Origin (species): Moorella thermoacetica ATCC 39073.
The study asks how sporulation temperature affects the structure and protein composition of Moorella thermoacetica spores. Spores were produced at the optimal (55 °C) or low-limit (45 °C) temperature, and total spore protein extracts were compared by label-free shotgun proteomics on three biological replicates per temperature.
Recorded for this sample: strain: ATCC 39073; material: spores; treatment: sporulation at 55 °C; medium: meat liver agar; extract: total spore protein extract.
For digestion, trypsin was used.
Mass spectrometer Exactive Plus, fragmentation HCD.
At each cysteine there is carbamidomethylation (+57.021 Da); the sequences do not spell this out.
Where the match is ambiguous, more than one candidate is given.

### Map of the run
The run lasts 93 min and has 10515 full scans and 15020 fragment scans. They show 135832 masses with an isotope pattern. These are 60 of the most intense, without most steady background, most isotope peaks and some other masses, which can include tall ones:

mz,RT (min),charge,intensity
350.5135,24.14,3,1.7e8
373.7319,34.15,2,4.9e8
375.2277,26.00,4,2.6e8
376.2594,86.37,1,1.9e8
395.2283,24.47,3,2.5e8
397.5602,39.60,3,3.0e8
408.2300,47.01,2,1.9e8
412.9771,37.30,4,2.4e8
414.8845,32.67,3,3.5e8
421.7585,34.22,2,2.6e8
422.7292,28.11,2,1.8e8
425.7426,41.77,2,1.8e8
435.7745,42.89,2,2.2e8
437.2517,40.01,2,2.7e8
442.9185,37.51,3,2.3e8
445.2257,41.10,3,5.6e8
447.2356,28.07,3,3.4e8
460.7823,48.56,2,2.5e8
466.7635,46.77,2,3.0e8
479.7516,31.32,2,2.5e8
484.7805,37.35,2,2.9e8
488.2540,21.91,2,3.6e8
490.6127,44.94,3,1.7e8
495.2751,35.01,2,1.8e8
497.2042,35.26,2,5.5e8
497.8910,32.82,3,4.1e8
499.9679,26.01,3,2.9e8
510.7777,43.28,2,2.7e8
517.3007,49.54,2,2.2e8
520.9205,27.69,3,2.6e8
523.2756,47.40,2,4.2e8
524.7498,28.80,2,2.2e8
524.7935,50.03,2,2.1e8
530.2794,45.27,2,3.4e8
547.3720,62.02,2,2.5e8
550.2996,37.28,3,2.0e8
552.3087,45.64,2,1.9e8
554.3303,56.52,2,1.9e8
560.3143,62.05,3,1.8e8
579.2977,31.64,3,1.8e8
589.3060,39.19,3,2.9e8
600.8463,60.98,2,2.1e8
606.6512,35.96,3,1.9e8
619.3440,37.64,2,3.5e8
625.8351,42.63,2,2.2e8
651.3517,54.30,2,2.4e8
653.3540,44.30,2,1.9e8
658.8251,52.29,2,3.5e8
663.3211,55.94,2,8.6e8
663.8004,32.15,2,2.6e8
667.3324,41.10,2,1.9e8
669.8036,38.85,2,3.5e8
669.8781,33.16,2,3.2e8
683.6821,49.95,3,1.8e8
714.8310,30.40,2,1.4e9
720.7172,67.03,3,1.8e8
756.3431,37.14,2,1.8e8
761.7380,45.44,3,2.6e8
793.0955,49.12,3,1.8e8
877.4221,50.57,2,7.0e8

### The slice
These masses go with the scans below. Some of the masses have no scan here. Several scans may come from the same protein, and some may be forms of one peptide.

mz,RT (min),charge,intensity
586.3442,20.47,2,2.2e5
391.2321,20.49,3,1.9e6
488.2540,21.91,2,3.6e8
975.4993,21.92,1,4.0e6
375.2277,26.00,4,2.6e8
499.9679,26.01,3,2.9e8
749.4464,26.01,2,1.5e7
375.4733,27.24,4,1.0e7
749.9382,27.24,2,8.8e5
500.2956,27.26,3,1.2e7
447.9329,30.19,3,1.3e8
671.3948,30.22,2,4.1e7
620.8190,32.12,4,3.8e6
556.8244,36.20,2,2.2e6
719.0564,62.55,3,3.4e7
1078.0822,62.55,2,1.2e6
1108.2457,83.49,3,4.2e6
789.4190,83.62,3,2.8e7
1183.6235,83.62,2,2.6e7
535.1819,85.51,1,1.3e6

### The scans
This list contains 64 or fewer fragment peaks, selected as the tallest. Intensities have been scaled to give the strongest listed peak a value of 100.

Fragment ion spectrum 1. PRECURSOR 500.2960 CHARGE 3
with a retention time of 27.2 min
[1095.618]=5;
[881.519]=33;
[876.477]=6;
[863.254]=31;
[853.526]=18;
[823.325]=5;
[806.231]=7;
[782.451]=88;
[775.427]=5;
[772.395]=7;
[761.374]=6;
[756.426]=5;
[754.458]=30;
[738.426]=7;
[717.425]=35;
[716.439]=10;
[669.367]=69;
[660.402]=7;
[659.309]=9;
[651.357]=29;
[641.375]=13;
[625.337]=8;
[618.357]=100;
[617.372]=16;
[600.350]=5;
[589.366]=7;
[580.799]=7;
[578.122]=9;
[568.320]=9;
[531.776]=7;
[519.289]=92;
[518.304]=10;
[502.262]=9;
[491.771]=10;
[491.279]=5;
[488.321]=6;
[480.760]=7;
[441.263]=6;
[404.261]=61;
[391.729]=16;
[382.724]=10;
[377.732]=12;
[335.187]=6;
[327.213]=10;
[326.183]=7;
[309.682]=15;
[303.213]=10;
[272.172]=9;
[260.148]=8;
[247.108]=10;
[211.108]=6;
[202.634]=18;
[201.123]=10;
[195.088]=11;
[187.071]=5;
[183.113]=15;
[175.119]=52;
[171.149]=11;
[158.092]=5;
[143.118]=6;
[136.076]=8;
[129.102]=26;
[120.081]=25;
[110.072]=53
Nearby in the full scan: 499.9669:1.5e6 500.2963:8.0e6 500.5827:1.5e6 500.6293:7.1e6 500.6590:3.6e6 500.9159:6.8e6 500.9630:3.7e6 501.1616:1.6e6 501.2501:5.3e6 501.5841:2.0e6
Annotated peaks: 175.119 = y(1) +R; 303.213 = y(2) +K; 404.261 = y(3) +T; 202.634 = y(3)^2; 519.289 = y(4) +N(deam); 260.148 = y(4)^2; 618.357 = y(5) +V; 309.682 = y(5)^2; 717.425 = y(6) +V; 327.213 = b(3) +GIR; 568.320 = b(6) +PGS; 669.367 = b(7) +T; 335.187 = b(7)^2; 782.451 = b(8) +L; 391.729 = b(8)^2; 881.519 = b(9) +V; 441.263 = b(9)^2; 1095.618 = b(11) +VN(deam); 158.092 = y(1)-17; 502.262 = y(4)-17; 600.350 = y(5)-18; 651.357 = b(7)-18; 326.183 = b(7)-18^2; 382.724 = b(8)-18^2; 143.118 = a(2); 641.375 = a(7); 754.458 = a(8); 853.526 = a(9)
Ranking:
- GIRPGSTLVVN(deam)TKR, 0.99
Source protein: Oxalate oxidoreductase subunit delta (Moth_1593, Q2RI40)

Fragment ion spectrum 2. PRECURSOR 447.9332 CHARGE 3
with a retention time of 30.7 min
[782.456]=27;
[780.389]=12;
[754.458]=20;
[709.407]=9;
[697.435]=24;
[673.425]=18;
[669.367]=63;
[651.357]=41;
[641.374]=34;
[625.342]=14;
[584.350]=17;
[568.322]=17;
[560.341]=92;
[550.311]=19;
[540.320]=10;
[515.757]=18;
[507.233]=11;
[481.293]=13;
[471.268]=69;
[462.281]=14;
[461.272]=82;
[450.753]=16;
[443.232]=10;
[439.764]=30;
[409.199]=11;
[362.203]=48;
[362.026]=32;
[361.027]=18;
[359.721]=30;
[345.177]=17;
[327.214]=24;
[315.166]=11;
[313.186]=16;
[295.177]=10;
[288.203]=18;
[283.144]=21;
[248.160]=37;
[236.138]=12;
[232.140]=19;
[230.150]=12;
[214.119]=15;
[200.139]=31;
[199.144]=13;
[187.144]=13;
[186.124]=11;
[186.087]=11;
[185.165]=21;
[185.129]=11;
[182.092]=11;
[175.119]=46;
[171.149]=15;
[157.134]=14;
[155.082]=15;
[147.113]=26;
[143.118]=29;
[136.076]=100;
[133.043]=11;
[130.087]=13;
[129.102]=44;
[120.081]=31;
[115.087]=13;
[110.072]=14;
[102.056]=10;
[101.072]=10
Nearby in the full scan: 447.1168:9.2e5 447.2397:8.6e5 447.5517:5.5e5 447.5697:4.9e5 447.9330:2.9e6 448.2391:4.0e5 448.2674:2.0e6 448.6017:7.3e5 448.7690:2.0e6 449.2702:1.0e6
Relative to scan 1, the neutral mass is about 157.09 Da lighter. Recurring here: scan 1's b(3), b(6), b(7) and b(8). Shifted by that mass: that scan's y(4) to 362.203 (y(3) here), y(5) to 461.272 (y(4) here), y(6) to 560.341 (y(5) here).
Annotated peaks: 147.113 = y(1) +K; 248.160 = y(2) +T; 362.203 = y(3) +N; 461.272 = y(4) +V; 560.341 = y(5) +V; 673.425 = y(6) +L; 327.214 = b(3) +GIR; 481.293 = b(5) +PG; 568.322 = b(6) +S; 669.367 = b(7) +T; 782.456 = b(8) +L; 129.102 = y(1)-18; 130.087 = y(1)-17; 230.150 = y(2)-18; 345.177 = y(3)-17; 232.140 = b(5)-18^2; 550.311 = b(6)-18; 651.357 = b(7)-18; 143.118 = a(2); 641.374 = a(7); 754.458 = a(8); 313.186 = internal-VVN; 315.166 = internal-VNT
Ranking:
- GIRPGSTLVVNTK, 0.99
Source protein: Oxalate oxidoreductase subunit delta (Moth_1593, Q2RI40)

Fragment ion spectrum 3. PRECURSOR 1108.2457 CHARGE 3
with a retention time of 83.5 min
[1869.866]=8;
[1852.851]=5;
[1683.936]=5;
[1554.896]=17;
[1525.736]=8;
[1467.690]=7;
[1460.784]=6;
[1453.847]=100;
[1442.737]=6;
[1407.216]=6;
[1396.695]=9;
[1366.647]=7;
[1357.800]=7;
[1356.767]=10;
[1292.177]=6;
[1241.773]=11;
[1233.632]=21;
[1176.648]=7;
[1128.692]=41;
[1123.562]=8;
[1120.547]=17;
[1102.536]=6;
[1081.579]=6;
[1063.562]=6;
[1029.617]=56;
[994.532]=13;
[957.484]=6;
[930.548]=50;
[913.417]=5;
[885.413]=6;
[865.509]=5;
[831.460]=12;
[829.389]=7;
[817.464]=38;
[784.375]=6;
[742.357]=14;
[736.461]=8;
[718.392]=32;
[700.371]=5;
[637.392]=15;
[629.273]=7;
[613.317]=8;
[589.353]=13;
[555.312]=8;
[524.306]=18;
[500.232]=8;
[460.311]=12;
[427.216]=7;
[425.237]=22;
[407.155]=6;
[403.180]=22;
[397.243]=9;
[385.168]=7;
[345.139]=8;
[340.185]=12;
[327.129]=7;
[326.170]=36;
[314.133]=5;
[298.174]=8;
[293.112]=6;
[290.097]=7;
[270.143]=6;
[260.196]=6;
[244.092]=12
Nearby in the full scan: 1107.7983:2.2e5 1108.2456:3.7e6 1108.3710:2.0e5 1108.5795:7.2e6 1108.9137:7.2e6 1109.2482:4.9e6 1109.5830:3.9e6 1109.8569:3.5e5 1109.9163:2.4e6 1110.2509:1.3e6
Annotated peaks: 260.196 = y(2) +IK; 460.311 = y(4) +SL; 589.353 = y(5) +E; 718.392 = y(6) +E; 817.464 = y(7) +V; 930.548 = y(8) +L; 1029.617 = y(9) +V; 1128.692 = y(10) +V; 1241.773 = y(11) +I; 1453.847 = y(13) +PD; 1554.896 = y(14) +T; 1683.936 = y(15) +E; 403.180 = b(4); 500.232 = b(5) +P; 613.317 = b(6) +I; 742.357 = b(7) +E; 829.389 = b(8) +S; 957.484 = b(9) +K; 1120.547 = b(10) +Y; 1233.632 = b(11) +I; 1396.695 = b(12) +Y; 1525.736 = b(13) +E; 1869.866 = b(16) +NET; 270.143 = b(3)-18; 385.168 = b(4)-18; 1102.536 = b(10)-18; 1852.851 = b(16)-17; 244.092 = internal-EN; 290.097 = internal-SSD; 293.112 = internal-YE; 314.133 = internal-TPD; 326.170 = internal-DPI; 327.129 = internal-NET-18; 340.185 = internal-PIE; 345.139 = internal-NET; 407.155 = internal-YEN; 425.237 = internal-PDIV; 427.216 = internal-PIES; 524.306 = internal-PDIVV; 555.312 = internal-PIESK; 637.392 = internal-PDIVVL
Ranking:
- ISSDPIESKYIYENETPDIVVLVEESLIK, 0.99
Source protein: Oxalate oxidoreductase subunit delta (Moth_1593, Q2RI40)

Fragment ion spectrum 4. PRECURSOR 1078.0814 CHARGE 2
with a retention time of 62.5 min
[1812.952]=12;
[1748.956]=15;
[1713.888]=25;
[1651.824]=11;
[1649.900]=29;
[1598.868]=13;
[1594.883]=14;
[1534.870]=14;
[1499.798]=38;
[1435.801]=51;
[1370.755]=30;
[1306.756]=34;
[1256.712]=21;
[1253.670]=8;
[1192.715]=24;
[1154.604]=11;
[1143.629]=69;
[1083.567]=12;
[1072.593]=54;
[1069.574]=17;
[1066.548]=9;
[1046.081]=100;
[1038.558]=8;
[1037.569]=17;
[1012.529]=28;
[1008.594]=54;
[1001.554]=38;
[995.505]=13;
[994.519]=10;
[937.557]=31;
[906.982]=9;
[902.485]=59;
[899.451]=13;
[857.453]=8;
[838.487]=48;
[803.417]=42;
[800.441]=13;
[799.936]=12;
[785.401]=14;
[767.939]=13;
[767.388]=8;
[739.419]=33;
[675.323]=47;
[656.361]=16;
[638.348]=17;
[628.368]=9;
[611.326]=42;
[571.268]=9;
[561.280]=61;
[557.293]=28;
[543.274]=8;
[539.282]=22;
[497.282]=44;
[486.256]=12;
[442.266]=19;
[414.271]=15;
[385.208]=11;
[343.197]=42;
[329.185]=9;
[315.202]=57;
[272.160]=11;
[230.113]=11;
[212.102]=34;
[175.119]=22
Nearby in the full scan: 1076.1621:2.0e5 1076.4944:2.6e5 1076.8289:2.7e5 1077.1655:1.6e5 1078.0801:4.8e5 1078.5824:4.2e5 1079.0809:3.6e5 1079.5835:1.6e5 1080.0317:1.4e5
Annotated peaks: 175.119 = y(1) +R; 561.280 = y(5); 675.323 = y(6) +N; 803.417 = y(7) +K; 902.485 = y(8) +V; 1001.554 = y(9) +V; 1072.593 = y(10) +A; 1143.629 = y(11) +A; 1256.712 = y(12) +L; 1370.755 = y(13) +N; 1499.798 = y(14) +E; 1598.868 = y(15) +V; 799.936 = y(15)^2; 1713.888 = y(16) +D; 857.453 = y(16)^2; 1812.952 = y(17) +V; 906.982 = y(17)^2; 230.113 = b(3) +ATG; 343.197 = b(4) +I; 442.266 = b(5) +V; 557.293 = b(6) +D; 656.361 = b(7) +V; 785.401 = b(8) +E; 899.451 = b(9) +N; 1012.529 = b(10) +L; 1083.567 = b(11) +A; 1154.604 = b(12) +A; 1253.670 = b(13) +V; 1594.883 = b(16) +VKN; 497.282 = y(5)-64; 611.326 = y(6)-64; 739.419 = y(7)-64; 838.487 = y(8)-64; 937.557 = y(9)-64; 1008.594 = y(10)-64; 1192.715 = y(12)-64; 1306.756 = y(13)-64; 1435.801 = y(14)-64; 1534.870 = y(15)-64; 767.939 = y(15)-64^2; 1649.900 = y(16)-64; 1748.956 = y(17)-64; 212.102 = b(3)-18; 539.282 = b(6)-18; 638.348 = b(7)-18; 767.388 = b(8)-18; 994.519 = b(10)-18; 995.505 = b(10)-17; 1066.548 = b(11)-17; 315.202 = a(4); 414.271 = a(5); 628.368 = a(7); 1046.081 = precursor-64^2; 1069.574 = precursor-17^2; 272.160 = internal-TGI; 385.208 = internal-GIVD; 800.441 = y(15)^2+i
Ranking:
- ATGIVDVENLAAVVKNPAAM(ox)R, 0.99
Source protein: Oxalate oxidoreductase subunit delta (Moth_1593, Q2RI40)

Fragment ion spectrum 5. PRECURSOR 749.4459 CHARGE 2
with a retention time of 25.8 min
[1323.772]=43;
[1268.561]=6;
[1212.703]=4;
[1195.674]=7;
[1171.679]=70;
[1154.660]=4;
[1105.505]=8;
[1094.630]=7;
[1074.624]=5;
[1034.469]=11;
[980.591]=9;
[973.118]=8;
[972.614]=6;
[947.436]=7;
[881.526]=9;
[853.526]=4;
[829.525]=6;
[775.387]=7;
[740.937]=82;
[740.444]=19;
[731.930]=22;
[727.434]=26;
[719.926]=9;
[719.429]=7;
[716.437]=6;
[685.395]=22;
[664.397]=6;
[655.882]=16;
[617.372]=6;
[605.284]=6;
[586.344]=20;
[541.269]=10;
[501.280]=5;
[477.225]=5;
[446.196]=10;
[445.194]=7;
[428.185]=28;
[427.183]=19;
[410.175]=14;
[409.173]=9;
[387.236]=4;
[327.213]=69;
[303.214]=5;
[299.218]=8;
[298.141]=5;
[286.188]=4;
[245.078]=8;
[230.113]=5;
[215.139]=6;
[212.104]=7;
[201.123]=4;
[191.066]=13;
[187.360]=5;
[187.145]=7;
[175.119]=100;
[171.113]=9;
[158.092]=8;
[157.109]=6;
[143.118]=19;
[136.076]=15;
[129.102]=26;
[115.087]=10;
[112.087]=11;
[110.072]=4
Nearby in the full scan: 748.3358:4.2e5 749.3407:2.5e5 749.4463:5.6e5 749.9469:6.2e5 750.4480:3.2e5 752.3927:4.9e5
Against scan 1, the neutral mass is about 0.99 Da lighter. Shared peaks include scan 1's b(3), b(9), y(1) and y(2). Shifted by that mass: scan 1's b(11) to 1094.630, y(5) to 617.372, y(6) to 716.437.
Annotated peaks: 175.119 = y(1) +R; 303.214 = y(2) +K; 617.372 = y(5) +VNT; 716.437 = y(6) +V; 829.525 = y(7) +L; 1074.624 = y(10) +GST; 1171.679 = y(11) +P; 586.344 = y(11)^2; 664.397 = y(12)^2 +R; 171.113 = b(2) +GI; 327.213 = b(3) +R; 881.526 = b(9); 980.591 = b(10) +V; 1094.630 = b(11) +N; 1195.674 = b(12) +T; 1323.772 = b(13) +K; 157.109 = y(1)-18; 158.092 = y(1)-17; 286.188 = y(2)-17; 387.236 = y(3)-17; 501.280 = y(4)-17; 1154.660 = y(11)-17; 655.882 = y(12)-17^2; 143.118 = a(2); 299.218 = a(3); 853.526 = a(9); 740.444 = precursor-18^2; 740.937 = precursor-17^2; 187.145 = internal-TL-28; 215.139 = internal-TL; 112.087 = imm. R-17
Ranking:
- GIRPGSTLVVNTKR, 0.99
Source protein: Oxalate oxidoreductase subunit delta (Moth_1593, Q2RI40)

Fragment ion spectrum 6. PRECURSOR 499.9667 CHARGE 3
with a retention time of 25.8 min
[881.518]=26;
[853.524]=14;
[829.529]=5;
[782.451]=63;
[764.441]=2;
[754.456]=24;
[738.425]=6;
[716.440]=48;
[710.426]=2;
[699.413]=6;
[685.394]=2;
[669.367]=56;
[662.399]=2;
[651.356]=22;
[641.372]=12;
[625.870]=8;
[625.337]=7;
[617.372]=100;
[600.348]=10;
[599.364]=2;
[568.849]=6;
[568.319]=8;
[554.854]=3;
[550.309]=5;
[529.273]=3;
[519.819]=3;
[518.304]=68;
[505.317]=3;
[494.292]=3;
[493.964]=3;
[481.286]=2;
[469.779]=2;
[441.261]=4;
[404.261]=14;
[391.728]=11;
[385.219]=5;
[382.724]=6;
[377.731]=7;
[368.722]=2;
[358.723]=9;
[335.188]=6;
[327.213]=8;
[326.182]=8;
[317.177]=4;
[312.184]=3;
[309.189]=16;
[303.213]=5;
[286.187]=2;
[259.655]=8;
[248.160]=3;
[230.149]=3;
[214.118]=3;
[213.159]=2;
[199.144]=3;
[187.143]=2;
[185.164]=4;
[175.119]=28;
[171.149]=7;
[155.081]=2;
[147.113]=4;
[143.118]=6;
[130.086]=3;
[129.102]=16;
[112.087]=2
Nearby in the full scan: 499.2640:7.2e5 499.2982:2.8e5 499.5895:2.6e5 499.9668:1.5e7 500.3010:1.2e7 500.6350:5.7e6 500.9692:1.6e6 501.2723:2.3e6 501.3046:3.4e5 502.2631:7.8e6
The same neutral mass as scan 5, at another charge and at about the same time. Recurring here: that scan's b(3), b(9), y(1), y(2), y(5), y(6) and y(7).
Annotated peaks: 175.119 = y(1) +R; 303.213 = y(2) +K; 404.261 = y(3) +T; 518.304 = y(4) +N; 259.655 = y(4)^2; 617.372 = y(5) +V; 309.189 = y(5)^2; 716.440 = y(6) +V; 358.723 = y(6)^2; 829.529 = y(7) +L; 327.213 = b(3) +GIR; 481.286 = b(5) +PG; 568.319 = b(6) +S; 669.367 = b(7) +T; 335.188 = b(7)^2; 782.451 = b(8) +L; 391.728 = b(8)^2; 881.518 = b(9) +V; 441.261 = b(9)^2; 286.187 = y(2)-17; 599.364 = y(5)-18; 600.348 = y(5)-17; 699.413 = y(6)-17; 550.309 = b(6)-18; 651.356 = b(7)-18; 326.182 = b(7)-18^2; 764.441 = b(8)-18; 382.724 = b(8)-18^2; 143.118 = a(2); 641.372 = a(7); 754.456 = a(8); 853.524 = a(9); 493.964 = precursor-18^3; 494.292 = precursor-17^3; 155.081 = internal-PG; 171.149 = internal-VV-28; 185.164 = internal-LV-28; 199.144 = internal-VV; 213.159 = internal-LV; 214.118 = internal-VN; 230.149 = internal-TK; 112.087 = imm. R-17
Ranking:
- GIRPGSTLVVNTKR, 0.99
Source protein: Oxalate oxidoreductase subunit delta (Moth_1593, Q2RI40)

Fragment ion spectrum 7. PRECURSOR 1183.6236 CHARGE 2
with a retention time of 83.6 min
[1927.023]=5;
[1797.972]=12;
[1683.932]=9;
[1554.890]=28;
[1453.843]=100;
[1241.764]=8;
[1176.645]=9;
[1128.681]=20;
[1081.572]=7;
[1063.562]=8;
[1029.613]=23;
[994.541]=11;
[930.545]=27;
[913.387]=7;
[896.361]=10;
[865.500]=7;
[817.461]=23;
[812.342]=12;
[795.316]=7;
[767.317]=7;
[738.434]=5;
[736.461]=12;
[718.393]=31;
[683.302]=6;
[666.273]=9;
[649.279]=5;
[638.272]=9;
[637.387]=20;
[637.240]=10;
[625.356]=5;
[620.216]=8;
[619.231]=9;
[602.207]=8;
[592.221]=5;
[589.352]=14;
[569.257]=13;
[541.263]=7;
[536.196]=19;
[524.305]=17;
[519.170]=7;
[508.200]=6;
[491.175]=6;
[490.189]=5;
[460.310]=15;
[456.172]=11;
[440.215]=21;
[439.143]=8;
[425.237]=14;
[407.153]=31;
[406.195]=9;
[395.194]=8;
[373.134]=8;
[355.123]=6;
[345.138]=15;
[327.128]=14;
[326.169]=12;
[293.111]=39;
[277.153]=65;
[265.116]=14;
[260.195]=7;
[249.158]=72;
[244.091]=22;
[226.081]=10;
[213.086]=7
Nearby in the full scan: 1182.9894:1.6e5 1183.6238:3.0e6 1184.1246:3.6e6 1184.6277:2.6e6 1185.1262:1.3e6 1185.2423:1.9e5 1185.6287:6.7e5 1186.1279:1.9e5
Against scan 3, this peptide measures about 956.48 Da lighter. Recurring here: scan 3's y(7), y(8), y(9), y(10), y(11), y(13), y(14) and y(15). Moved by the same mass: that scan's b(11) to 277.153 (b(2) here), b(12) to 440.215 (b(3) here), b(13) to 569.257 (b(4) here), b(16) to 913.387 (b(7) here).
Annotated peaks: 260.195 = y(2) +IK; 460.310 = y(4) +SL; 589.352 = y(5) +E; 718.393 = y(6) +E; 817.461 = y(7) +V; 930.545 = y(8) +L; 1029.613 = y(9) +V; 1128.681 = y(10) +V; 1241.764 = y(11) +I; 1453.843 = y(13) +PD; 1554.890 = y(14) +T; 1683.932 = y(15) +E; 1797.972 = y(16) +N; 1927.023 = y(17) +E; 277.153 = b(2) +YI; 440.215 = b(3) +Y; 569.257 = b(4) +E; 683.302 = b(5) +N; 812.342 = b(6) +E; 913.387 = b(7) +T; 666.273 = b(5)-17; 795.316 = b(6)-17; 896.361 = b(7)-17; 249.158 = a(2); 541.263 = a(4); 213.086 = internal-PD; 226.081 = internal-EN-18; 244.091 = internal-EN; 265.116 = internal-YE-28; 293.111 = internal-YE; 326.169 = internal-PDI; 327.128 = internal-NET-18; 345.138 = internal-NET; 355.123 = internal-ENE-18; 373.134 = internal-ENE; 406.195 = internal-IYE; 407.153 = internal-YEN; 425.237 = internal-PDIV; 524.305 = internal-PDIVV; 536.196 = internal-YENE; 637.387 = internal-PDIVVL
Ranking:
- YIYENETPDIVVLVEESLIK, 0.99
Source protein: Oxalate oxidoreductase subunit delta (Moth_1593, Q2RI40)

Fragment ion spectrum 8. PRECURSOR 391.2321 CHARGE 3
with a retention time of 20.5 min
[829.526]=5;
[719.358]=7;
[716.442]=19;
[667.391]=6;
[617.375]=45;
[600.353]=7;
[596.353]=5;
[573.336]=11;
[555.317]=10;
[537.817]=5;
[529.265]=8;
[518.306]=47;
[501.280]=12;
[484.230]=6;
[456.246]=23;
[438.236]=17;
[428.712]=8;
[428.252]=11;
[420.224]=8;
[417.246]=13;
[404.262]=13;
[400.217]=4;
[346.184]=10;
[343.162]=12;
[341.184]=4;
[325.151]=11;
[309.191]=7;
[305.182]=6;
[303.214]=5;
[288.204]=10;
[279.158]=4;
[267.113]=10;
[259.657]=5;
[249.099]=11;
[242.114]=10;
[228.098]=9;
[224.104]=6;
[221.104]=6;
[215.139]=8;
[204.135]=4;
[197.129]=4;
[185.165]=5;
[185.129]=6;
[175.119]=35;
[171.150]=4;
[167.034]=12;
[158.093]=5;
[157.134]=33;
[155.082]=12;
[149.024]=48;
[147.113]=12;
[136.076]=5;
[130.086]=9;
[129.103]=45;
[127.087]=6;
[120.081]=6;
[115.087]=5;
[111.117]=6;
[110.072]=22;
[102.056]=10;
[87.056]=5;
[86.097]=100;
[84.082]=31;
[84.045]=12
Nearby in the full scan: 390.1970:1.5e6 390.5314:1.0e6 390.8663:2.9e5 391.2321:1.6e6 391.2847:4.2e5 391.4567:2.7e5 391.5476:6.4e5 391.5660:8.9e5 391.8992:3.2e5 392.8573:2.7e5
Compared with scan 5, the neutral mass is about 326.20 Da lighter. The peaks in common include scan 5's y(1), y(2), y(5), y(6) and y(7). Shifted by that mass: scan 5's b(9) to 555.317 (b(6) here).
Annotated peaks: 175.119 = y(1) +R; 303.214 = y(2) +K; 404.262 = y(3) +T; 518.306 = y(4) +N; 259.657 = y(4)^2; 617.375 = y(5) +V; 309.191 = y(5)^2; 716.442 = y(6) +V; 829.526 = y(7) +L; 537.817 = y(10)^2 +GST; 155.082 = b(2) +PG; 242.114 = b(3) +S; 343.162 = b(4) +T; 456.246 = b(5) +L; 555.317 = b(6) +V; 158.093 = y(1)-17; 501.280 = y(4)-17; 600.353 = y(5)-17; 224.104 = b(3)-18; 325.151 = b(4)-18; 438.236 = b(5)-18; 127.087 = a(2); 428.252 = a(5); 197.129 = internal-TL-18; 215.139 = internal-TL; 84.082 = imm. K-17; 86.097 = imm. L/I; 87.056 = imm. N
Ranking:
- PGSTLVVNTKR, 0.99
Source protein: Oxalate oxidoreductase subunit delta (Moth_1593, Q2RI40)

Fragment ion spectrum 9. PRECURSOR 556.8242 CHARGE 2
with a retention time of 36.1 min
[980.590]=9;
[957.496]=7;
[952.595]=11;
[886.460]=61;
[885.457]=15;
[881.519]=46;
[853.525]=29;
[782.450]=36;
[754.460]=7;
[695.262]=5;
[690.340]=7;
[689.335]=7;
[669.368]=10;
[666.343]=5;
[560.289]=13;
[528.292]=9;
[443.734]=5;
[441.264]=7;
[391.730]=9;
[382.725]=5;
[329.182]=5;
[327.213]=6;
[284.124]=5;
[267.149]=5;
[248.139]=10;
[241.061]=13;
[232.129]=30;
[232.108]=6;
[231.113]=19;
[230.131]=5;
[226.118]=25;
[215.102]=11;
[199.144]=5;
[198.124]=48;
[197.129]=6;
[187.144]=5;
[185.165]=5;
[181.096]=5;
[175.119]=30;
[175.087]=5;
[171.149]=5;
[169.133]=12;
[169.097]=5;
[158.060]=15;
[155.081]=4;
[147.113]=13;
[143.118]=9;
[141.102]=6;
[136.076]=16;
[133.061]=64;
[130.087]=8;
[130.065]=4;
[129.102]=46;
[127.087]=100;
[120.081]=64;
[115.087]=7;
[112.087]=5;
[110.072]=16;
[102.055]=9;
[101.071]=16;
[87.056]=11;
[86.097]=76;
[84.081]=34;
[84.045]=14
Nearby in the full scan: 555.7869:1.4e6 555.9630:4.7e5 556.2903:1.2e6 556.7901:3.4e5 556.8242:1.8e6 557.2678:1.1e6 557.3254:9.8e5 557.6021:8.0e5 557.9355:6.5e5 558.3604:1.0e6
Against scan 2, the neutral mass is about 229.14 Da lighter. Shared peaks include scan 2's b(3), b(7) and b(8). Shifted by that mass: that scan's y(3) to 133.061 (y(1) here), y(4) to 232.129 (y(2) here).
Annotated peaks: 133.061 = y(1) +N; 232.129 = y(2) +V; 327.213 = b(3) +GIR; 669.368 = b(7); 782.450 = b(8) +L; 391.730 = b(8)^2; 881.519 = b(9) +V; 441.264 = b(9)^2; 980.590 = b(10) +V; 215.102 = y(2)-17; 382.725 = b(8)-18^2; 143.118 = a(2); 754.460 = a(8); 853.525 = a(9); 952.595 = a(10); 86.097 = imm. L/I; 87.056 = imm. N; 112.087 = imm. R-17
Ranking:
- GIRPGSTLVVN, 0.99
Source protein: Oxalate oxidoreductase subunit delta (Moth_1593, Q2RI40)

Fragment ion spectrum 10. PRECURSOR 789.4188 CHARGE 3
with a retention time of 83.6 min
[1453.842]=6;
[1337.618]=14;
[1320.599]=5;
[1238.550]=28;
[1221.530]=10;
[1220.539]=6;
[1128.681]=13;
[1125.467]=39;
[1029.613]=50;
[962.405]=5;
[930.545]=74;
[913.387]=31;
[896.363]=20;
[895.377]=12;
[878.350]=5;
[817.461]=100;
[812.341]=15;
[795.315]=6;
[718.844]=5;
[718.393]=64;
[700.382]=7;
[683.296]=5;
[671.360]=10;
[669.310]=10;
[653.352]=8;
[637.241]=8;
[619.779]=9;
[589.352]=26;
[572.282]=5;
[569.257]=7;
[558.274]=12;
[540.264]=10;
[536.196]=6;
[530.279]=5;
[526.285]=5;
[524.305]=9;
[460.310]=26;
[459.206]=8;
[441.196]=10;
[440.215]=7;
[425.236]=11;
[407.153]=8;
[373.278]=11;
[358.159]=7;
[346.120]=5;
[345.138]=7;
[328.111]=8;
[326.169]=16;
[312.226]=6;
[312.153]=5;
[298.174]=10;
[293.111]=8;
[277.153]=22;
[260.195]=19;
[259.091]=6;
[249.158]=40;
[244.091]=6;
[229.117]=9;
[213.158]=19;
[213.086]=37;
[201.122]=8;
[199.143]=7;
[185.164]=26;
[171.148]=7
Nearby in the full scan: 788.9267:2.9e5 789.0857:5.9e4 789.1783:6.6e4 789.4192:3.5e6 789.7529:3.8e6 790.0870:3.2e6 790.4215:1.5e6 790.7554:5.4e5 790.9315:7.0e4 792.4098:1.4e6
The same neutral mass as scan 7, in a different charge state and at about the same time. The peaks in common include that scan's y(4), y(5), y(6), y(7), y(8), y(9), y(10) and y(13).
Annotated peaks: 260.195 = y(2) +IK; 373.278 = y(3) +L; 460.310 = y(4) +S; 589.352 = y(5) +E; 718.393 = y(6) +E; 817.461 = y(7) +V; 930.545 = y(8) +L; 1029.613 = y(9) +V; 1128.681 = y(10) +V; 1453.842 = y(13) +PDI; 277.153 = b(2) +YI; 440.215 = b(3) +Y; 569.257 = b(4) +E; 683.296 = b(5) +N; 812.341 = b(6) +E; 913.387 = b(7) +T; 1125.467 = b(9) +PD; 1238.550 = b(10) +I; 1337.618 = b(11) +V; 700.382 = y(6)-18; 795.315 = b(6)-17; 895.377 = b(7)-18; 896.363 = b(7)-17; 1220.539 = b(10)-18; 1221.530 = b(10)-17; 1320.599 = b(11)-17; 249.158 = a(2); 171.148 = internal-VV-28; 185.164 = internal-IV-28; 199.143 = internal-VV; 201.122 = internal-SL; 213.086 = internal-PD; 213.158 = internal-IV; 229.117 = internal-DI; 244.091 = internal-EN; 259.091 = internal-EE; 293.111 = internal-YE; 312.226 = internal-IVV; 326.169 = internal-PDI; 328.111 = internal-EES-18; 345.138 = internal-NET; 346.120 = internal-EES; 358.159 = internal-VEE; 407.153 = internal-YEN; 425.236 = internal-PDIV; 459.206 = internal-EESL; 524.305 = internal-PDIVV; 536.196 = internal-YENE
Ranking:
- YIYENETPDIVVLVEESLIK, 0.99
Source protein: Oxalate oxidoreductase subunit delta (Moth_1593, Q2RI40)

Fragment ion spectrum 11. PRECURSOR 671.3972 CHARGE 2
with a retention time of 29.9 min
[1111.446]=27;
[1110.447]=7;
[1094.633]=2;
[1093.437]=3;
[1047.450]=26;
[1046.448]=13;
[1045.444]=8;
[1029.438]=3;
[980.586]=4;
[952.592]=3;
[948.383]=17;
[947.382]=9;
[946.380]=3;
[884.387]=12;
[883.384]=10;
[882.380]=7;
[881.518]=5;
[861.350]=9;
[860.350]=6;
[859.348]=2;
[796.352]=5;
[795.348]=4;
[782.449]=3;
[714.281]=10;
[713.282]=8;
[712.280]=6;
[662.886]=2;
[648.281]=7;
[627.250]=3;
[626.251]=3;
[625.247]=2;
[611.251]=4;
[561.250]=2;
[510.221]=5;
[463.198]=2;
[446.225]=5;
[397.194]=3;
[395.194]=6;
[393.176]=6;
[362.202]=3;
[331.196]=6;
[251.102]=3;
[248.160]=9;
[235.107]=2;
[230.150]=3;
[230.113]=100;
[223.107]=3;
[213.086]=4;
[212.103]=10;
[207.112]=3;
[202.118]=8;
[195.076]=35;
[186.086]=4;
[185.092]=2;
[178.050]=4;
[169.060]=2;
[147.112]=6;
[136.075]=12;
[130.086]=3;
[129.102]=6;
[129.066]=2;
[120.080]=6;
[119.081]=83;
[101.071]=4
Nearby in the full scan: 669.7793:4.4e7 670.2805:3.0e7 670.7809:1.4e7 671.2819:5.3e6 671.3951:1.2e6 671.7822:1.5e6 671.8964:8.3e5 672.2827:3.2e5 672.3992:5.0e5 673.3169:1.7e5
The same neutral mass as scan 2, at another charge. Recurring here: scan 2's b(8), y(1), y(2) and y(3).
Annotated peaks: 147.112 = y(1) +K; 248.160 = y(2) +T; 362.202 = y(3) +N; 782.449 = b(8); 881.518 = b(9) +V; 980.586 = b(10) +V; 1094.633 = b(11) +N; 129.102 = y(1)-18; 130.086 = y(1)-17; 230.150 = y(2)-18; 952.592 = a(10); 662.886 = precursor-17^2
Ranking:
- GIRPGSTLVVNTK, 0.90
Source protein: Oxalate oxidoreductase subunit delta (Moth_1593, Q2RI40)

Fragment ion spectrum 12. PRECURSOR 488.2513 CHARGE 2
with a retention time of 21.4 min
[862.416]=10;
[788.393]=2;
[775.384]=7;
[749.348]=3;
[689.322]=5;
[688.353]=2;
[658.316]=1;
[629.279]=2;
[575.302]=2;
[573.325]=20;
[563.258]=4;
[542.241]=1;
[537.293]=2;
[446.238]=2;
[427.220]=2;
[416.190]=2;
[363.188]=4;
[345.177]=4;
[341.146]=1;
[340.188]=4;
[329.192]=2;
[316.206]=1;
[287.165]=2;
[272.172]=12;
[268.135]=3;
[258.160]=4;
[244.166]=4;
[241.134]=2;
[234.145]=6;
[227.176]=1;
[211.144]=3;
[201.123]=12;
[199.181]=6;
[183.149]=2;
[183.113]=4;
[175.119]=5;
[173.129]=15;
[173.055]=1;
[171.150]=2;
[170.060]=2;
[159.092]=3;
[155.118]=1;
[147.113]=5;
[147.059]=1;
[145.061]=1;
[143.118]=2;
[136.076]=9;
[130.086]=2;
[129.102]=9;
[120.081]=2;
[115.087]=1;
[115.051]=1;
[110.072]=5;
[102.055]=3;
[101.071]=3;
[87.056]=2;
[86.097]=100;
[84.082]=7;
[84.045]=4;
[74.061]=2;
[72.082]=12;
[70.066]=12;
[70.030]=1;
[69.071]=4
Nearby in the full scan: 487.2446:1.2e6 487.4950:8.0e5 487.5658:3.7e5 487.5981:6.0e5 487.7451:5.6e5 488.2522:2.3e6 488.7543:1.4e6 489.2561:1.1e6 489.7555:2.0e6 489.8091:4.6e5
Annotated peaks: 147.113 = y(1) +K; 234.145 = y(2) +S; 363.188 = y(3) +E; 573.325 = y(5) +PI; 287.165 = y(5)^2; 688.353 = y(6) +D; 775.384 = y(7) +S; 862.416 = y(8) +S; 201.123 = b(2) +IS; 129.102 = y(1)-18; 130.086 = y(1)-17; 345.177 = y(3)-18; 183.113 = b(2)-18; 173.129 = a(2); 183.149 = internal-PI-28; 211.144 = internal-PI; 340.188 = internal-PIE; 427.220 = internal-PIES; 70.066 = imm. P; 84.045 = imm. E-18; 84.082 = imm. K-17; 86.097 = imm. L/I; 102.055 = imm. E
Ranking:
- ISSDPIESK, 0.99
Source protein: Oxalate oxidoreductase subunit delta (Moth_1593, Q2RI40)

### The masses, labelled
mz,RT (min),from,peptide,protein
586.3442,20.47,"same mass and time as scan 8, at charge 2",PGSTLVVNTKR,Moth_1593
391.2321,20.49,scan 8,PGSTLVVNTKR,Moth_1593
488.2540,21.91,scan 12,ISSDPIESK,Moth_1593
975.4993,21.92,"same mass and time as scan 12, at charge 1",ISSDPIESK,Moth_1593
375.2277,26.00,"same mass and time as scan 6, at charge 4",GIRPGSTLVVNTKR,Moth_1593
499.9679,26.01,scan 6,GIRPGSTLVVNTKR,Moth_1593
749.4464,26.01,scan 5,GIRPGSTLVVNTKR,Moth_1593
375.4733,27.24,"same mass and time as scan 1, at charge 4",GIRPGSTLVVN(deam)TKR,Moth_1593
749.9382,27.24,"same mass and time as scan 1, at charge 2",GIRPGSTLVVN(deam)TKR,Moth_1593
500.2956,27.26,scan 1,GIRPGSTLVVN(deam)TKR,Moth_1593
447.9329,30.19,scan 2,GIRPGSTLVVNTK,Moth_1593
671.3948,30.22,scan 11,GIRPGSTLVVNTK,Moth_1593
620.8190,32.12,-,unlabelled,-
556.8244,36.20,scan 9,GIRPGSTLVVN,Moth_1593
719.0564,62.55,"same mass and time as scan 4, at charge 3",ATGIVDVENLAAVVKNPAAM(ox)R,Moth_1593
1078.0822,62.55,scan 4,ATGIVDVENLAAVVKNPAAM(ox)R,Moth_1593
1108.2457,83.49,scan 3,ISSDPIESKYIYENETPDIVVLVEESLIK,Moth_1593
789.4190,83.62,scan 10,YIYENETPDIVVLVEESLIK,Moth_1593
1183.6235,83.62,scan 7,YIYENETPDIVVLVEESLIK,Moth_1593
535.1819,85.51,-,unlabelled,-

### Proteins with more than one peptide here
- Scans 1, 2, 3, 4, 5, 6, 7, 8, 9, 10, 11 and 12: 8 peptides of Oxalate oxidoreductase subunit delta (Moth_1593, Q2RI40). These scans cover residues 69-97, 104-117 and 177-197 of its 315 residues.